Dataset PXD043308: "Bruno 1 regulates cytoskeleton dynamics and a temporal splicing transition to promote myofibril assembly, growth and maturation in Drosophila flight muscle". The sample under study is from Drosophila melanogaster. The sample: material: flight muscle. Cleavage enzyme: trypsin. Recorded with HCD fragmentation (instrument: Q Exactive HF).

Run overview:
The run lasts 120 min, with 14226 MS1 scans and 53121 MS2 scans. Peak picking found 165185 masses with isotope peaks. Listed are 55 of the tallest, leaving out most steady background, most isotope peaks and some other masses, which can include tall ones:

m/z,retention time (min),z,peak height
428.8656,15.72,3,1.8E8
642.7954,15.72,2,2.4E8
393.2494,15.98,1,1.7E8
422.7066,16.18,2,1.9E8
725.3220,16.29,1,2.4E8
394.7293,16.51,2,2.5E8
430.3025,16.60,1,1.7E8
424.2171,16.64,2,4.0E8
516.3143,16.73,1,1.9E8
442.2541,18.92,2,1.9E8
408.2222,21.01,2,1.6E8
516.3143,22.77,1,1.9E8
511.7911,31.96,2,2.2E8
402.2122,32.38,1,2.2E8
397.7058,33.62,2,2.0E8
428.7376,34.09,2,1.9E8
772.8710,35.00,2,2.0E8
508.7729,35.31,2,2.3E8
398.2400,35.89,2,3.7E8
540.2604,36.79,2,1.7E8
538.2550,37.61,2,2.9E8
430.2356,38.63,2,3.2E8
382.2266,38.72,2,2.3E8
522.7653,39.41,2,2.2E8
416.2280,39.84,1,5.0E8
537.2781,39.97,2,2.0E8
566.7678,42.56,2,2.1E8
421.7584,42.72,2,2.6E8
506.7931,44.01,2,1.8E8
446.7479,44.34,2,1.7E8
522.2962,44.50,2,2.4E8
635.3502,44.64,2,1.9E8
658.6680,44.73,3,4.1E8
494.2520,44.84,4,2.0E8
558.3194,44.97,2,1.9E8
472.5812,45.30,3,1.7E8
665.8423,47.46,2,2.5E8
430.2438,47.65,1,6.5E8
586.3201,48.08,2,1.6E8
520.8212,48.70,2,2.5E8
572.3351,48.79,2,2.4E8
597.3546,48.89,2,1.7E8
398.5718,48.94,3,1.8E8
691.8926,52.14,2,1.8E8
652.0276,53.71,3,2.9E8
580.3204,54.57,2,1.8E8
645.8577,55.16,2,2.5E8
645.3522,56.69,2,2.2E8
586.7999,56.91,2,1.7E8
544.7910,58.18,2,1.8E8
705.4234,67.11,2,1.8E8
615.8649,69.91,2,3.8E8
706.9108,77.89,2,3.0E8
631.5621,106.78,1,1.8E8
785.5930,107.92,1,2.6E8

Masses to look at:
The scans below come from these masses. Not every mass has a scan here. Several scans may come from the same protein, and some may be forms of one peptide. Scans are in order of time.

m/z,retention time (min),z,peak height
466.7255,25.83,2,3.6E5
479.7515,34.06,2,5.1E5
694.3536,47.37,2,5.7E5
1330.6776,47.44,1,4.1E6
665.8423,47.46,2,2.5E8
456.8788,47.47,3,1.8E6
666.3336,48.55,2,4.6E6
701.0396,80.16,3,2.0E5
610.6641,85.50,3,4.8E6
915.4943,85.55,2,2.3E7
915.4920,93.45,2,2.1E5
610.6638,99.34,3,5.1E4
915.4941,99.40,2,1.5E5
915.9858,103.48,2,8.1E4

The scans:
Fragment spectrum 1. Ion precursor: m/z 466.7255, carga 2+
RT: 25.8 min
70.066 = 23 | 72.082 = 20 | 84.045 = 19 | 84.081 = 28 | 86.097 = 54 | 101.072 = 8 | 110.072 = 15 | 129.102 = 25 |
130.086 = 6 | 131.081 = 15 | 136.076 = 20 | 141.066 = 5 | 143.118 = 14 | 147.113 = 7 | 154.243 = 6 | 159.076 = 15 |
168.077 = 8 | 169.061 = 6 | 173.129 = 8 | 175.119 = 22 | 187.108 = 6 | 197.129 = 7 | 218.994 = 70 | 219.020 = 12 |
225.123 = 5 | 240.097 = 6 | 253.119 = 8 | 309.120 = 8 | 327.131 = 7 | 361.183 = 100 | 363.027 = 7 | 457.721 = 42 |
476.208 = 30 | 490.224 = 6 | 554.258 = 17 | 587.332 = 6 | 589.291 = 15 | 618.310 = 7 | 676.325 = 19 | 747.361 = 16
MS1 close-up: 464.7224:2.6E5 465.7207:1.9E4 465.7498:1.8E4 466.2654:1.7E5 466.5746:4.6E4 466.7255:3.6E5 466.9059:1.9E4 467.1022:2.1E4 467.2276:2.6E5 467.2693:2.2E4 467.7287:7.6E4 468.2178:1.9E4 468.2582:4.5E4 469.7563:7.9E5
Possible sequences:
- QGASLDE[+57.0215]R (confidence 75%)
Protein: Fat-body protein 1 (Fbp1, Q04691), if the peptide is right
Peak identities:
70.066 = 23 <unassigned> | 72.082 = 20 <unassigned> | 84.045 = 19 <immonium Q-NH3> | 84.081 = 28 <unassigned> | 86.097 = 54 <immonium L/I> | 101.072 = 8 <a1> | 110.072 = 15 <unassigned> | 129.102 = 25 <unassigned> |
130.086 = 6 <unassigned> | 131.081 = 15 <internal AS-CO> | 136.076 = 20 <unassigned> | 141.066 = 5 <internal AS-H2O> | 143.118 = 14 <unassigned> | 147.113 = 7 <unassigned> | 154.243 = 6 <unassigned> | 159.076 = 15 <internal AS> |
168.077 = 8 <b2-H2O> | 169.061 = 6 <b2-NH3> | 173.129 = 8 <unassigned> | 175.119 = 22 <y1> | 187.108 = 6 <unassigned> | 197.129 = 7 <unassigned> | 218.994 = 70 <unassigned> | 219.020 = 12 <unassigned> |
225.123 = 5 <unassigned> | 240.097 = 6 <b3-NH3> | 253.119 = 8 <unassigned> | 309.120 = 8 <unassigned> | 327.131 = 7 <b4-NH3> | 361.183 = 100 <y2> | 363.027 = 7 <unassigned> | 457.721 = 42 <precursor-H2O++> |
476.208 = 30 <y3> | 490.224 = 6 <unassigned> | 554.258 = 17 <b6-H2O> | 587.332 = 6 <unassigned> | 589.291 = 15 <y4> | 618.310 = 7 <unassigned> | 676.325 = 19 <y5> | 747.361 = 16 <y6>

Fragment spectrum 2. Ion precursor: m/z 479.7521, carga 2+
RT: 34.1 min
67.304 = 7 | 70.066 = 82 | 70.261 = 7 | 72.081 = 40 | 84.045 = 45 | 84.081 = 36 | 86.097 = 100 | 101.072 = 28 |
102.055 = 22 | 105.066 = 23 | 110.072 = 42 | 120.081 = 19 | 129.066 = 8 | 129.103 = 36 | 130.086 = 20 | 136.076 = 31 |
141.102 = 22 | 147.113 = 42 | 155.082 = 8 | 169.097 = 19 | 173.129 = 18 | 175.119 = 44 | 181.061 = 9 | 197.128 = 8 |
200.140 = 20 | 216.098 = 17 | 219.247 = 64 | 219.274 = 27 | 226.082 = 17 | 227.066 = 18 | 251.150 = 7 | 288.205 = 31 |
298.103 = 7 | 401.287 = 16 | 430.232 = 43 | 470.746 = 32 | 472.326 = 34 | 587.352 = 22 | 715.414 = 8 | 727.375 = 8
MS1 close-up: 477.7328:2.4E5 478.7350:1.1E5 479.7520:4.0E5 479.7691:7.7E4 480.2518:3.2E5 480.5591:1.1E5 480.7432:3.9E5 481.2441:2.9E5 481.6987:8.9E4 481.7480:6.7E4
Possible sequences:
- QDQDAIIR (confidence 99%)
Protein: Fat-body protein 1 (Fbp1, Q04691)
Peak identities:
67.304 = 7 <unassigned> | 70.066 = 82 <unassigned> | 70.261 = 7 <unassigned> | 72.081 = 40 <unassigned> | 84.045 = 45 <immonium Q-NH3> | 84.081 = 36 <unassigned> | 86.097 = 100 <immonium L/I> | 101.072 = 28 <a1> |
102.055 = 22 <unassigned> | 105.066 = 23 <unassigned> | 110.072 = 42 <unassigned> | 120.081 = 19 <unassigned> | 129.066 = 8 <unassigned> | 129.103 = 36 <unassigned> | 130.086 = 20 <unassigned> | 136.076 = 31 <unassigned> |
141.102 = 22 <unassigned> | 147.113 = 42 <unassigned> | 155.082 = 8 <unassigned> | 169.097 = 19 <unassigned> | 173.129 = 18 <unassigned> | 175.119 = 44 <y1> | 181.061 = 9 <unassigned> | 197.128 = 8 <unassigned> |
200.140 = 20 <unassigned> | 216.098 = 17 <a2> | 219.247 = 64 <unassigned> | 219.274 = 27 <unassigned> | 226.082 = 17 <b2-H2O> | 227.066 = 18 <b2-NH3> | 251.150 = 7 <unassigned> | 288.205 = 31 <y2> |
298.103 = 7 <unassigned> | 401.287 = 16 <y3> | 430.232 = 43 <unassigned> | 470.746 = 32 <precursor-H2O++> | 472.326 = 34 <y4> | 587.352 = 22 <y5> | 715.414 = 8 <y6> | 727.375 = 8 <unassigned>

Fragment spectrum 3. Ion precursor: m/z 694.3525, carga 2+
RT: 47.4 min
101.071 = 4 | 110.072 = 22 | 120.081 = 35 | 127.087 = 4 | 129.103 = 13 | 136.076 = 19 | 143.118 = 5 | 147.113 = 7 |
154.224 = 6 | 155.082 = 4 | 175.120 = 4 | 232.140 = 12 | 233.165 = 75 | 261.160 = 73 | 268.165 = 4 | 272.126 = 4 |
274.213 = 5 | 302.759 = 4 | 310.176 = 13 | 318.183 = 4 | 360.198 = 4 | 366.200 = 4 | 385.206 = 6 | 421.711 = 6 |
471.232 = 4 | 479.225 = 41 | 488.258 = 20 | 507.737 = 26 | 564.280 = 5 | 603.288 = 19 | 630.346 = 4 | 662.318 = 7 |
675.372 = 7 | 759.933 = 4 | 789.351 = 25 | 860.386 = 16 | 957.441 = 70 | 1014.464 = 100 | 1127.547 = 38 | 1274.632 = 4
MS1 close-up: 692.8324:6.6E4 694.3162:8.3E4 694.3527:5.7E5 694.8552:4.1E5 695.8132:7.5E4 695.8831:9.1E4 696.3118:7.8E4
Possible sequences:
- IFLGPAE[+57.0215]DQQGR (confidence 75%)
Protein: Fat-body protein 1 (Fbp1, Q04691), if the peptide is right
Peak identities:
101.071 = 4 <immonium Q> | 110.072 = 22 <unassigned> | 120.081 = 35 <immonium F> | 127.087 = 4 <internal GP-CO> | 129.103 = 13 <unassigned> | 136.076 = 19 <unassigned> | 143.118 = 5 <unassigned> | 147.113 = 7 <unassigned> |
154.224 = 6 <unassigned> | 155.082 = 4 <internal GP> | 175.120 = 4 <y1> | 232.140 = 12 <y2> | 233.165 = 75 <a2> | 261.160 = 73 <b2> | 268.165 = 4 <internal LGP> | 272.126 = 4 <unassigned> |
274.213 = 5 <unassigned> | 302.759 = 4 <unassigned> | 310.176 = 13 <unassigned> | 318.183 = 4 <internal FLG> | 360.198 = 4 <y3> | 366.200 = 4 <unassigned> | 385.206 = 6 <unassigned> | 421.711 = 6 <unassigned> |
471.232 = 4 <y4-NH3> | 479.225 = 41 <y8++> | 488.258 = 20 <y4> | 507.737 = 26 <y9++> | 564.280 = 5 <y10++> | 603.288 = 19 <y5> | 630.346 = 4 <unassigned> | 662.318 = 7 <unassigned> |
675.372 = 7 <unassigned> | 759.933 = 4 <unassigned> | 789.351 = 25 <y6> | 860.386 = 16 <y7> | 957.441 = 70 <y8> | 1014.464 = 100 <y9> | 1127.547 = 38 <y10> | 1274.632 = 4 <y11>

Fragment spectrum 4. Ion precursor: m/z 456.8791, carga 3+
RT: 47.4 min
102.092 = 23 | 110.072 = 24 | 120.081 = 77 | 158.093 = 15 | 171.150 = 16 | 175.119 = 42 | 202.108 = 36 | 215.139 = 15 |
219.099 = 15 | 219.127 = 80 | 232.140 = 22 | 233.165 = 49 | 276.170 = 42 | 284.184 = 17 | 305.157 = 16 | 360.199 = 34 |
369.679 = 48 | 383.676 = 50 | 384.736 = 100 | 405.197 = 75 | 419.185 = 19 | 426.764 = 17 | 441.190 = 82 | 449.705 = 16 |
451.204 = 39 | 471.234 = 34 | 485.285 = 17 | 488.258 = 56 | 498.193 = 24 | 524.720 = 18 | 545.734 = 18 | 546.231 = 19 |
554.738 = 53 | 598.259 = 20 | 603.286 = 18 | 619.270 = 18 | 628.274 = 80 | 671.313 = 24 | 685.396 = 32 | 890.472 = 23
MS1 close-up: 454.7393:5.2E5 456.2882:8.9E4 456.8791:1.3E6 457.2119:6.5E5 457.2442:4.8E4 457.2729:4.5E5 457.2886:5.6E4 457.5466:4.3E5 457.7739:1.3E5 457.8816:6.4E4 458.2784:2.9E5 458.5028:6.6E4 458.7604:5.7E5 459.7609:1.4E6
Possible sequences:
- IFLGPAEDQQGR with a calcium ion in place of two protons (+37.947 Da); the site is not settled (confidence 90%)
Protein: Fat-body protein 1 (Fbp1, Q04691)
Peak identities:
102.092 = 23 <unassigned> | 110.072 = 24 <unassigned> | 120.081 = 77 <immonium F> | 158.093 = 15 <y1-NH3> | 171.150 = 16 <unassigned> | 175.119 = 42 <y1> | 202.108 = 36 <unassigned> | 215.139 = 15 <unassigned> |
219.099 = 15 <unassigned> | 219.127 = 80 <unassigned> | 232.140 = 22 <y2> | 233.165 = 49 <a2> | 276.170 = 42 <unassigned> | 284.184 = 17 <unassigned> | 305.157 = 16 <unassigned> | 360.199 = 34 <y3> |
369.679 = 48 <unassigned> | 383.676 = 50 <unassigned> | 384.736 = 100 <unassigned> | 405.197 = 75 <unassigned> | 419.185 = 19 <y11+++> | 426.764 = 17 <unassigned> | 441.190 = 82 <unassigned> | 449.705 = 16 <unassigned> |
451.204 = 39 <precursor-NH3+++> | 471.234 = 34 <y4-NH3> | 485.285 = 17 <unassigned> | 488.258 = 56 <y4> | 498.193 = 24 <y9++> | 524.720 = 18 <unassigned> | 545.734 = 18 <y10-H2O++> | 546.231 = 19 <y10-H2O++ isotope> |
554.738 = 53 <y10++> | 598.259 = 20 <unassigned> | 603.286 = 18 <y5> | 619.270 = 18 <y11-H2O++> | 628.274 = 80 <y11++> | 671.313 = 24 <unassigned> | 685.396 = 32 <unassigned> | 890.472 = 23 <unassigned>

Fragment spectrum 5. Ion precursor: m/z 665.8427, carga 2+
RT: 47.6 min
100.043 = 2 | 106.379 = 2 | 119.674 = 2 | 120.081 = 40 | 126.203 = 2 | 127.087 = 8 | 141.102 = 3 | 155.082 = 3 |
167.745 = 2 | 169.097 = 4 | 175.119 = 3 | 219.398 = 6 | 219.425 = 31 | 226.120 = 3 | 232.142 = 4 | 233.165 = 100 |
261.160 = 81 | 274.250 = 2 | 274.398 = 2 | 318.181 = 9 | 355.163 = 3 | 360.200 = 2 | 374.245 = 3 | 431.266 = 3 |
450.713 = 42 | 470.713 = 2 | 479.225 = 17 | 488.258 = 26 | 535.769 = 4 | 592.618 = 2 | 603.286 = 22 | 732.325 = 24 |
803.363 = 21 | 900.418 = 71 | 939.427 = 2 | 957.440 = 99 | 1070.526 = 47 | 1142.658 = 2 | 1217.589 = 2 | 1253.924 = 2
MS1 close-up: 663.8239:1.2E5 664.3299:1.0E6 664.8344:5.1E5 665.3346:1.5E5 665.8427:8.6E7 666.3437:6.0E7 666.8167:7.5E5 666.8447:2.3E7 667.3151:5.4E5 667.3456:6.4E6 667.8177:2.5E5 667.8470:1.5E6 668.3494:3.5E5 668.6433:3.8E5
Against scan 4, the neutral mass is about 37.94 Da lighter. Recurring here: that scan's y1, y2, y3, y4 and y5. Moved by the same mass, divided by the ion's charge: scan 4's y9++ to 479.225, y10++ to 535.769.
Possible sequences:
- IFLGPAEDQQGR (confidence 99%)
Protein: Fat-body protein 1 (Fbp1, Q04691)
Peak identities:
100.043 = 2 <unassigned> | 106.379 = 2 <unassigned> | 119.674 = 2 <unassigned> | 120.081 = 40 <immonium F> | 126.203 = 2 <unassigned> | 127.087 = 8 <internal GP-CO> | 141.102 = 3 <internal PA-CO> | 155.082 = 3 <internal GP> |
167.745 = 2 <unassigned> | 169.097 = 4 <internal PA> | 175.119 = 3 <y1> | 219.398 = 6 <unassigned> | 219.425 = 31 <unassigned> | 226.120 = 3 <internal GPA> | 232.142 = 4 <y2> | 233.165 = 100 <a2> |
261.160 = 81 <b2> | 274.250 = 2 <unassigned> | 274.398 = 2 <unassigned> | 318.181 = 9 <internal FLG> | 355.163 = 3 <internal GPAE> | 360.200 = 2 <y3> | 374.245 = 3 <b3> | 431.266 = 3 <b4> |
450.713 = 42 <y8++> | 470.713 = 2 <y9-NH3++> | 479.225 = 17 <y9++> | 488.258 = 26 <y4> | 535.769 = 4 <y10++> | 592.618 = 2 <unassigned> | 603.286 = 22 <y5> | 732.325 = 24 <y6> |
803.363 = 21 <y7> | 900.418 = 71 <y8> | 939.427 = 2 <y9-H2O> | 957.440 = 99 <y9> | 1070.526 = 47 <y10> | 1142.658 = 2 <unassigned> | 1217.589 = 2 <y11> | 1253.924 = 2 <unassigned>

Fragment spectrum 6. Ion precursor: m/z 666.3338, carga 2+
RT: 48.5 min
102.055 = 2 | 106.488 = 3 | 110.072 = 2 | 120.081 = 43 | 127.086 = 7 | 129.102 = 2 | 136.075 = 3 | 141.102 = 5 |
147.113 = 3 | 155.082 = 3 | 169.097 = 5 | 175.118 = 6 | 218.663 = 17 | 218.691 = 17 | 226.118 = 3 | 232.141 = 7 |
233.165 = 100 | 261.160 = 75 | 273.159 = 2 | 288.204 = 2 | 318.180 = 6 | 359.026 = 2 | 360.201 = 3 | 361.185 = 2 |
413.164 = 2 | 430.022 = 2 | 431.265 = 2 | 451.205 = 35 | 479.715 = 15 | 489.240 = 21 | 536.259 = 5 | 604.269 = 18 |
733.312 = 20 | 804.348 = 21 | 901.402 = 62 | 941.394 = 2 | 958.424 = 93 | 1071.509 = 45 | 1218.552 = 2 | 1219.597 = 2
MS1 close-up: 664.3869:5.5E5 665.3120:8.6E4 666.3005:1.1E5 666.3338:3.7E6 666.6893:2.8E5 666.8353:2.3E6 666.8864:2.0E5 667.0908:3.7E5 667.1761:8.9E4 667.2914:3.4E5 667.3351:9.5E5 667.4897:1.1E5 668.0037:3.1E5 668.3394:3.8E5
Compared with scan 5, the neutral mass is about 0.98 Da heavier. Shared peaks include scan 5's b2, b4, y1 and y2. Moved by the same mass: scan 5's y3 to 361.185, y4 to 489.240, y5 to 604.269, y6 to 733.312, y7 to 804.348.
Possible sequences:
- IFLGPAEDQQ[+0.9840]GR (confidence 50%)
- IFLGPAEDQ[+0.9840]QGR (confidence 45%)
The peaks do not settle the modification site.
Protein: Fat-body protein 1 (Fbp1, Q04691)
Peak identities (first sequence):
102.055 = 2 <immonium E> | 106.488 = 3 <unassigned> | 110.072 = 2 <unassigned> | 120.081 = 43 <immonium F> | 127.086 = 7 <internal GP-CO> | 129.102 = 2 <unassigned> | 136.075 = 3 <unassigned> | 141.102 = 5 <internal PA-CO> |
147.113 = 3 <unassigned> | 155.082 = 3 <internal GP> | 169.097 = 5 <internal PA> | 175.118 = 6 <y1> | 218.663 = 17 <unassigned> | 218.691 = 17 <unassigned> | 226.118 = 3 <internal GPA> | 232.141 = 7 <y2> |
233.165 = 100 <a2> | 261.160 = 75 <b2> | 273.159 = 2 <unassigned> | 288.204 = 2 <unassigned> | 318.180 = 6 <internal FLG> | 359.026 = 2 <unassigned> | 360.201 = 3 <unassigned> | 361.185 = 2 <y3> |
413.164 = 2 <internal PAED> | 430.022 = 2 <unassigned> | 431.265 = 2 <b4> | 451.205 = 35 <y8++> | 479.715 = 15 <y9++> | 489.240 = 21 <y4> | 536.259 = 5 <y10++> | 604.269 = 18 <y5> |
733.312 = 20 <y6> | 804.348 = 21 <y7> | 901.402 = 62 <y8> | 941.394 = 2 <y9-NH3> | 958.424 = 93 <y9> | 1071.509 = 45 <y10> | 1218.552 = 2 <unassigned> | 1219.597 = 2 <unassigned>

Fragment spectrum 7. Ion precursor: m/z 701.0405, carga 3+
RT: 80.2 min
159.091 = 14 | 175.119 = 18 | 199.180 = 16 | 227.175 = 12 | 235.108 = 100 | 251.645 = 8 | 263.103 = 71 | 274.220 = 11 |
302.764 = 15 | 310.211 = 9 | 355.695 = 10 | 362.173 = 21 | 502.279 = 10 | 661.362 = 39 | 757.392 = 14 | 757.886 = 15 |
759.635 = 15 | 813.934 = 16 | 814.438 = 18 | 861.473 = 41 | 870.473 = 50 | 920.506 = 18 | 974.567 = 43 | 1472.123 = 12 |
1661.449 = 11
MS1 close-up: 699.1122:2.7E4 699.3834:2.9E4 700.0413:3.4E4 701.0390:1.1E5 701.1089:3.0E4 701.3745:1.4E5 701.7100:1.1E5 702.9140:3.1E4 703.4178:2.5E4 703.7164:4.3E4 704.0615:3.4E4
Possible sequences:
- DFVLLDAIQVQLEN[+0.9840]GRNR (confidence 85%)
Protein: Fat-body protein 1 (Fbp1, Q04691)
Peak identities:
159.091 = 14 <unassigned> | 175.119 = 18 <y1> | 199.180 = 16 <internal LL-CO> | 227.175 = 12 <internal LL> | 235.108 = 100 <a2> | 251.645 = 8 <y4++> | 263.103 = 71 <b2> | 274.220 = 11 <unassigned> |
302.764 = 15 <unassigned> | 310.211 = 9 <unassigned> | 355.695 = 10 <unassigned> | 362.173 = 21 <b3> | 502.279 = 10 <y4> | 661.362 = 39 <unassigned> | 757.392 = 14 <y13++> | 757.886 = 15 <unassigned> |
759.635 = 15 <unassigned> | 813.934 = 16 <y14++> | 814.438 = 18 <y14++ isotope> | 861.473 = 41 <y15-H2O++> | 870.473 = 50 <y15++> | 920.506 = 18 <unassigned> | 974.567 = 43 <unassigned> | 1472.123 = 12 <unassigned> |
1661.449 = 11 <unassigned>

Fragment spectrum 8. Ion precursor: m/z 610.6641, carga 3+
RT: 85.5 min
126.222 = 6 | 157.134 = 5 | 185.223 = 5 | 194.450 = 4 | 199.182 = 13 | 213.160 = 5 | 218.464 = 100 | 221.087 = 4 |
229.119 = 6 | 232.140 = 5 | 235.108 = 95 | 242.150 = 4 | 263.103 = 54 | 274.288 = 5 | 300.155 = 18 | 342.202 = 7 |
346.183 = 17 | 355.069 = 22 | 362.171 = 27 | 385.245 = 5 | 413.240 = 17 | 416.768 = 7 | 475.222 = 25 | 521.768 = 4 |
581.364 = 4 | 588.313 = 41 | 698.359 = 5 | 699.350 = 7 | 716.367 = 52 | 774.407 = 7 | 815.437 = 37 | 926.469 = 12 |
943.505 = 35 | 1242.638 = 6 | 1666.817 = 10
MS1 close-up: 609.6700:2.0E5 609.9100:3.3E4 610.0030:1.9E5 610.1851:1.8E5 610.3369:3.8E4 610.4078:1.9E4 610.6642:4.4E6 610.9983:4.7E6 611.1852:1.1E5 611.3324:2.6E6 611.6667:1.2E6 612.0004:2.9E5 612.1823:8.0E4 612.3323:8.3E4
Possible sequences:
- DFVLLDAIQVQLENGR (confidence 99%)
Protein: Fat-body protein 1 (Fbp1, Q04691)
Peak identities:
126.222 = 6 <unassigned> | 157.134 = 5 <unassigned> | 185.223 = 5 <unassigned> | 194.450 = 4 <unassigned> | 199.182 = 13 <unassigned> | 213.160 = 5 <internal VL> | 218.464 = 100 <unassigned> | 221.087 = 4 <unassigned> |
229.119 = 6 <internal LD> | 232.140 = 5 <y2> | 235.108 = 95 <a2> | 242.150 = 4 <internal IQ> | 263.103 = 54 <b2> | 274.288 = 5 <unassigned> | 300.155 = 18 <internal LDA> | 342.202 = 7 <internal LLD> |
346.183 = 17 <y3> | 355.069 = 22 <unassigned> | 362.171 = 27 <b3> | 385.245 = 5 <unassigned> | 413.240 = 17 <internal LLDA> | 416.768 = 7 <unassigned> | 475.222 = 25 <y4> | 521.768 = 4 <unassigned> |
581.364 = 4 <unassigned> | 588.313 = 41 <y5> | 698.359 = 5 <y6-H2O> | 699.350 = 7 <y6-NH3> | 716.367 = 52 <y6> | 774.407 = 7 <b7> | 815.437 = 37 <y7> | 926.469 = 12 <y8-NH3> |
943.505 = 35 <y8> | 1242.638 = 6 <y11> | 1666.817 = 10 <unassigned>

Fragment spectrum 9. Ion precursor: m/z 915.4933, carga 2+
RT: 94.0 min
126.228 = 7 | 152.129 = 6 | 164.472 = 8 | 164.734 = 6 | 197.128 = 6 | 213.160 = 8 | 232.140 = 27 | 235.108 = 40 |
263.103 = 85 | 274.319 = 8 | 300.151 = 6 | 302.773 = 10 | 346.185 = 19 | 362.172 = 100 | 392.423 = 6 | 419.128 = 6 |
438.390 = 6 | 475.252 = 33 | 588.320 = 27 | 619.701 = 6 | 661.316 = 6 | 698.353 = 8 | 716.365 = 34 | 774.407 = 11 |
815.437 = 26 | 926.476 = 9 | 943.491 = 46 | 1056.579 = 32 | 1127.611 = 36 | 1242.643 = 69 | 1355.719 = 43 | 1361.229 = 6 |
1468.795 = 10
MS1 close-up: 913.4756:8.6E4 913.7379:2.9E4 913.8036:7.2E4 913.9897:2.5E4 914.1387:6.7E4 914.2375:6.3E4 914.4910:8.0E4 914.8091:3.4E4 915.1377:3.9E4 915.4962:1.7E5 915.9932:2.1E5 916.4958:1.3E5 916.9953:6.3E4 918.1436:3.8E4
The same neutral mass as scan 8, in a different charge state, but 8 min later. Recurring here: that scan's b7, y2, y3, y5, y6, y7, y8 and y11.
Possible sequences:
- DFVLLDAIQVQLENGR (confidence 99%)
Protein: Fat-body protein 1 (Fbp1, Q04691)
Peak identities:
126.228 = 7 <unassigned> | 152.129 = 6 <unassigned> | 164.472 = 8 <unassigned> | 164.734 = 6 <unassigned> | 197.128 = 6 <unassigned> | 213.160 = 8 <internal VL> | 232.140 = 27 <y2> | 235.108 = 40 <a2> |
263.103 = 85 <b2> | 274.319 = 8 <unassigned> | 300.151 = 6 <unassigned> | 302.773 = 10 <unassigned> | 346.185 = 19 <y3> | 362.172 = 100 <b3> | 392.423 = 6 <unassigned> | 419.128 = 6 <unassigned> |
438.390 = 6 <unassigned> | 475.252 = 33 <b4> | 588.320 = 27 <y5> | 619.701 = 6 <unassigned> | 661.316 = 6 <unassigned> | 698.353 = 8 <y6-H2O> | 716.365 = 34 <y6> | 774.407 = 11 <b7> |
815.437 = 26 <y7> | 926.476 = 9 <y8-NH3> | 943.491 = 46 <y8> | 1056.579 = 32 <y9> | 1127.611 = 36 <y10> | 1242.643 = 69 <y11> | 1355.719 = 43 <y12> | 1361.229 = 6 <unassigned> |
1468.795 = 10 <y13>

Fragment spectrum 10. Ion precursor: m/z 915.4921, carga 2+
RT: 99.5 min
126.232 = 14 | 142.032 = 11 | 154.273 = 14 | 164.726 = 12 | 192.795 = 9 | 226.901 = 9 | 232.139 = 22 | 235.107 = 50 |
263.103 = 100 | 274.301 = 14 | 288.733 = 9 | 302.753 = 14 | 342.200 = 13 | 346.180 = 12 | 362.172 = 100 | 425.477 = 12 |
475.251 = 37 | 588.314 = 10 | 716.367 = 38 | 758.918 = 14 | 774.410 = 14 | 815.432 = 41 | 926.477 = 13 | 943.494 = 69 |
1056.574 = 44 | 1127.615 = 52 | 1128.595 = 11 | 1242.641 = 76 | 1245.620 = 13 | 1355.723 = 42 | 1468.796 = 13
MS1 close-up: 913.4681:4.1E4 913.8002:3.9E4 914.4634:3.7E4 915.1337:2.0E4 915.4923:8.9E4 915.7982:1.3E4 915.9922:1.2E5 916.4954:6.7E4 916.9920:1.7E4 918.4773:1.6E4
The same neutral mass as scan 8, in a different charge state, but 14 min later. Shared peaks include that scan's b7, y2, y3, y5, y6, y7, y8 and y11.
Possible sequences:
- DFVLLDAIQVQLENGR (confidence 99%)
Protein: Fat-body protein 1 (Fbp1, Q04691)
Peak identities:
126.232 = 14 <unassigned> | 142.032 = 11 <unassigned> | 154.273 = 14 <unassigned> | 164.726 = 12 <unassigned> | 192.795 = 9 <unassigned> | 226.901 = 9 <unassigned> | 232.139 = 22 <y2> | 235.107 = 50 <a2> |
263.103 = 100 <b2> | 274.301 = 14 <unassigned> | 288.733 = 9 <unassigned> | 302.753 = 14 <unassigned> | 342.200 = 13 <internal LLD> | 346.180 = 12 <y3> | 362.172 = 100 <b3> | 425.477 = 12 <unassigned> |
475.251 = 37 <b4> | 588.314 = 10 <y5> | 716.367 = 38 <y6> | 758.918 = 14 <unassigned> | 774.410 = 14 <b7> | 815.432 = 41 <y7> | 926.477 = 13 <y8-NH3> | 943.494 = 69 <y8> |
1056.574 = 44 <y9> | 1127.615 = 52 <y10> | 1128.595 = 11 <unassigned> | 1242.641 = 76 <y11> | 1245.620 = 13 <unassigned> | 1355.723 = 42 <y12> | 1468.796 = 13 <y13>

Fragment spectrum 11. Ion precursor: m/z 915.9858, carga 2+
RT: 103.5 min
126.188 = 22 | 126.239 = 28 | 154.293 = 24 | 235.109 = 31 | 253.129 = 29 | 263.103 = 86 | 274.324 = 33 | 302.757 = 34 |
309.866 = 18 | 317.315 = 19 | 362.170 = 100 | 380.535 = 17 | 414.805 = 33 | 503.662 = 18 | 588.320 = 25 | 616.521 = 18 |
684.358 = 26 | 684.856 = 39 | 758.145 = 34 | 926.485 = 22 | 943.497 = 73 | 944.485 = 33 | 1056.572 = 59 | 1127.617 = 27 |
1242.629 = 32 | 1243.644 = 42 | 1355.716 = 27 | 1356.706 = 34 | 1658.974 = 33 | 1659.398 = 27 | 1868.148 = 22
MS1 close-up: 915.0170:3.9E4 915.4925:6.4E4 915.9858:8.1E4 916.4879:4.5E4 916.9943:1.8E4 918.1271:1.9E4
Possible sequences:
- DFVLLDAIQVQLENGR isolated at M+1 (confidence 35%)
Protein: Fat-body protein 1 (Fbp1, Q04691), if the peptide is right
Peak identities:
126.188 = 22 <unassigned> | 126.239 = 28 <unassigned> | 154.293 = 24 <unassigned> | 235.109 = 31 <a2> | 253.129 = 29 <unassigned> | 263.103 = 86 <b2> | 274.324 = 33 <unassigned> | 302.757 = 34 <unassigned> |
309.866 = 18 <unassigned> | 317.315 = 19 <unassigned> | 362.170 = 100 <b3> | 380.535 = 17 <unassigned> | 414.805 = 33 <unassigned> | 503.662 = 18 <unassigned> | 588.320 = 25 <y5> | 616.521 = 18 <unassigned> |
684.358 = 26 <unassigned> | 684.856 = 39 <unassigned> | 758.145 = 34 <unassigned> | 926.485 = 22 <y8-NH3> | 943.497 = 73 <y8> | 944.485 = 33 <unassigned> | 1056.572 = 59 <y9> | 1127.617 = 27 <y10> |
1242.629 = 32 <y11> | 1243.644 = 42 <unassigned> | 1355.716 = 27 <y12> | 1356.706 = 34 <unassigned> | 1658.974 = 33 <unassigned> | 1659.398 = 27 <unassigned> | 1868.148 = 22 <unassigned>

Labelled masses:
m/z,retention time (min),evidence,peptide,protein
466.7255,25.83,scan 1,QGASLDE[+57.0215]R (uncertain),"Fbp1, if the peptide is right"
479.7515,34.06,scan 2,QDQDAIIR,Fbp1
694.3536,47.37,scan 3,IFLGPAE[+57.0215]DQQGR (uncertain),"Fbp1, if the peptide is right"
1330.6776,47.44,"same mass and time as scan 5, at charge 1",IFLGPAEDQQGR,Fbp1
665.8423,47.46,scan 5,IFLGPAEDQQGR,Fbp1
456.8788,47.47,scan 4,"IFLGPAEDQQGR plus a calcium ion in place of two protons (+37.947 Da), site not determined",Fbp1
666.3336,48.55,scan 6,IFLGPAEDQQ[+0.9840]GR (site uncertain),Fbp1
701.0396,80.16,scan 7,DFVLLDAIQVQLEN[+0.9840]GRNR,Fbp1
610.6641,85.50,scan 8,DFVLLDAIQVQLENGR,Fbp1
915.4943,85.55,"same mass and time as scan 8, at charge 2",DFVLLDAIQVQLENGR,Fbp1
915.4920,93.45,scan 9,DFVLLDAIQVQLENGR,Fbp1
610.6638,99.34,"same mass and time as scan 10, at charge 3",DFVLLDAIQVQLENGR,Fbp1
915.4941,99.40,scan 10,DFVLLDAIQVQLENGR,Fbp1
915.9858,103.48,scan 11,DFVLLDAIQVQLENGR isolated at M+1 (only a guess),"Fbp1, if the peptide is right"

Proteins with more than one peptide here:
- Scans 2, 4, 5, 6, 7, 8, 9 and 10: 4 peptides of Fat-body protein 1 (Fbp1, Q04691). These scans cover residues 849-868 and 879-896 of its 1029 residues. Scans 1, 3 and 11 may belong here too.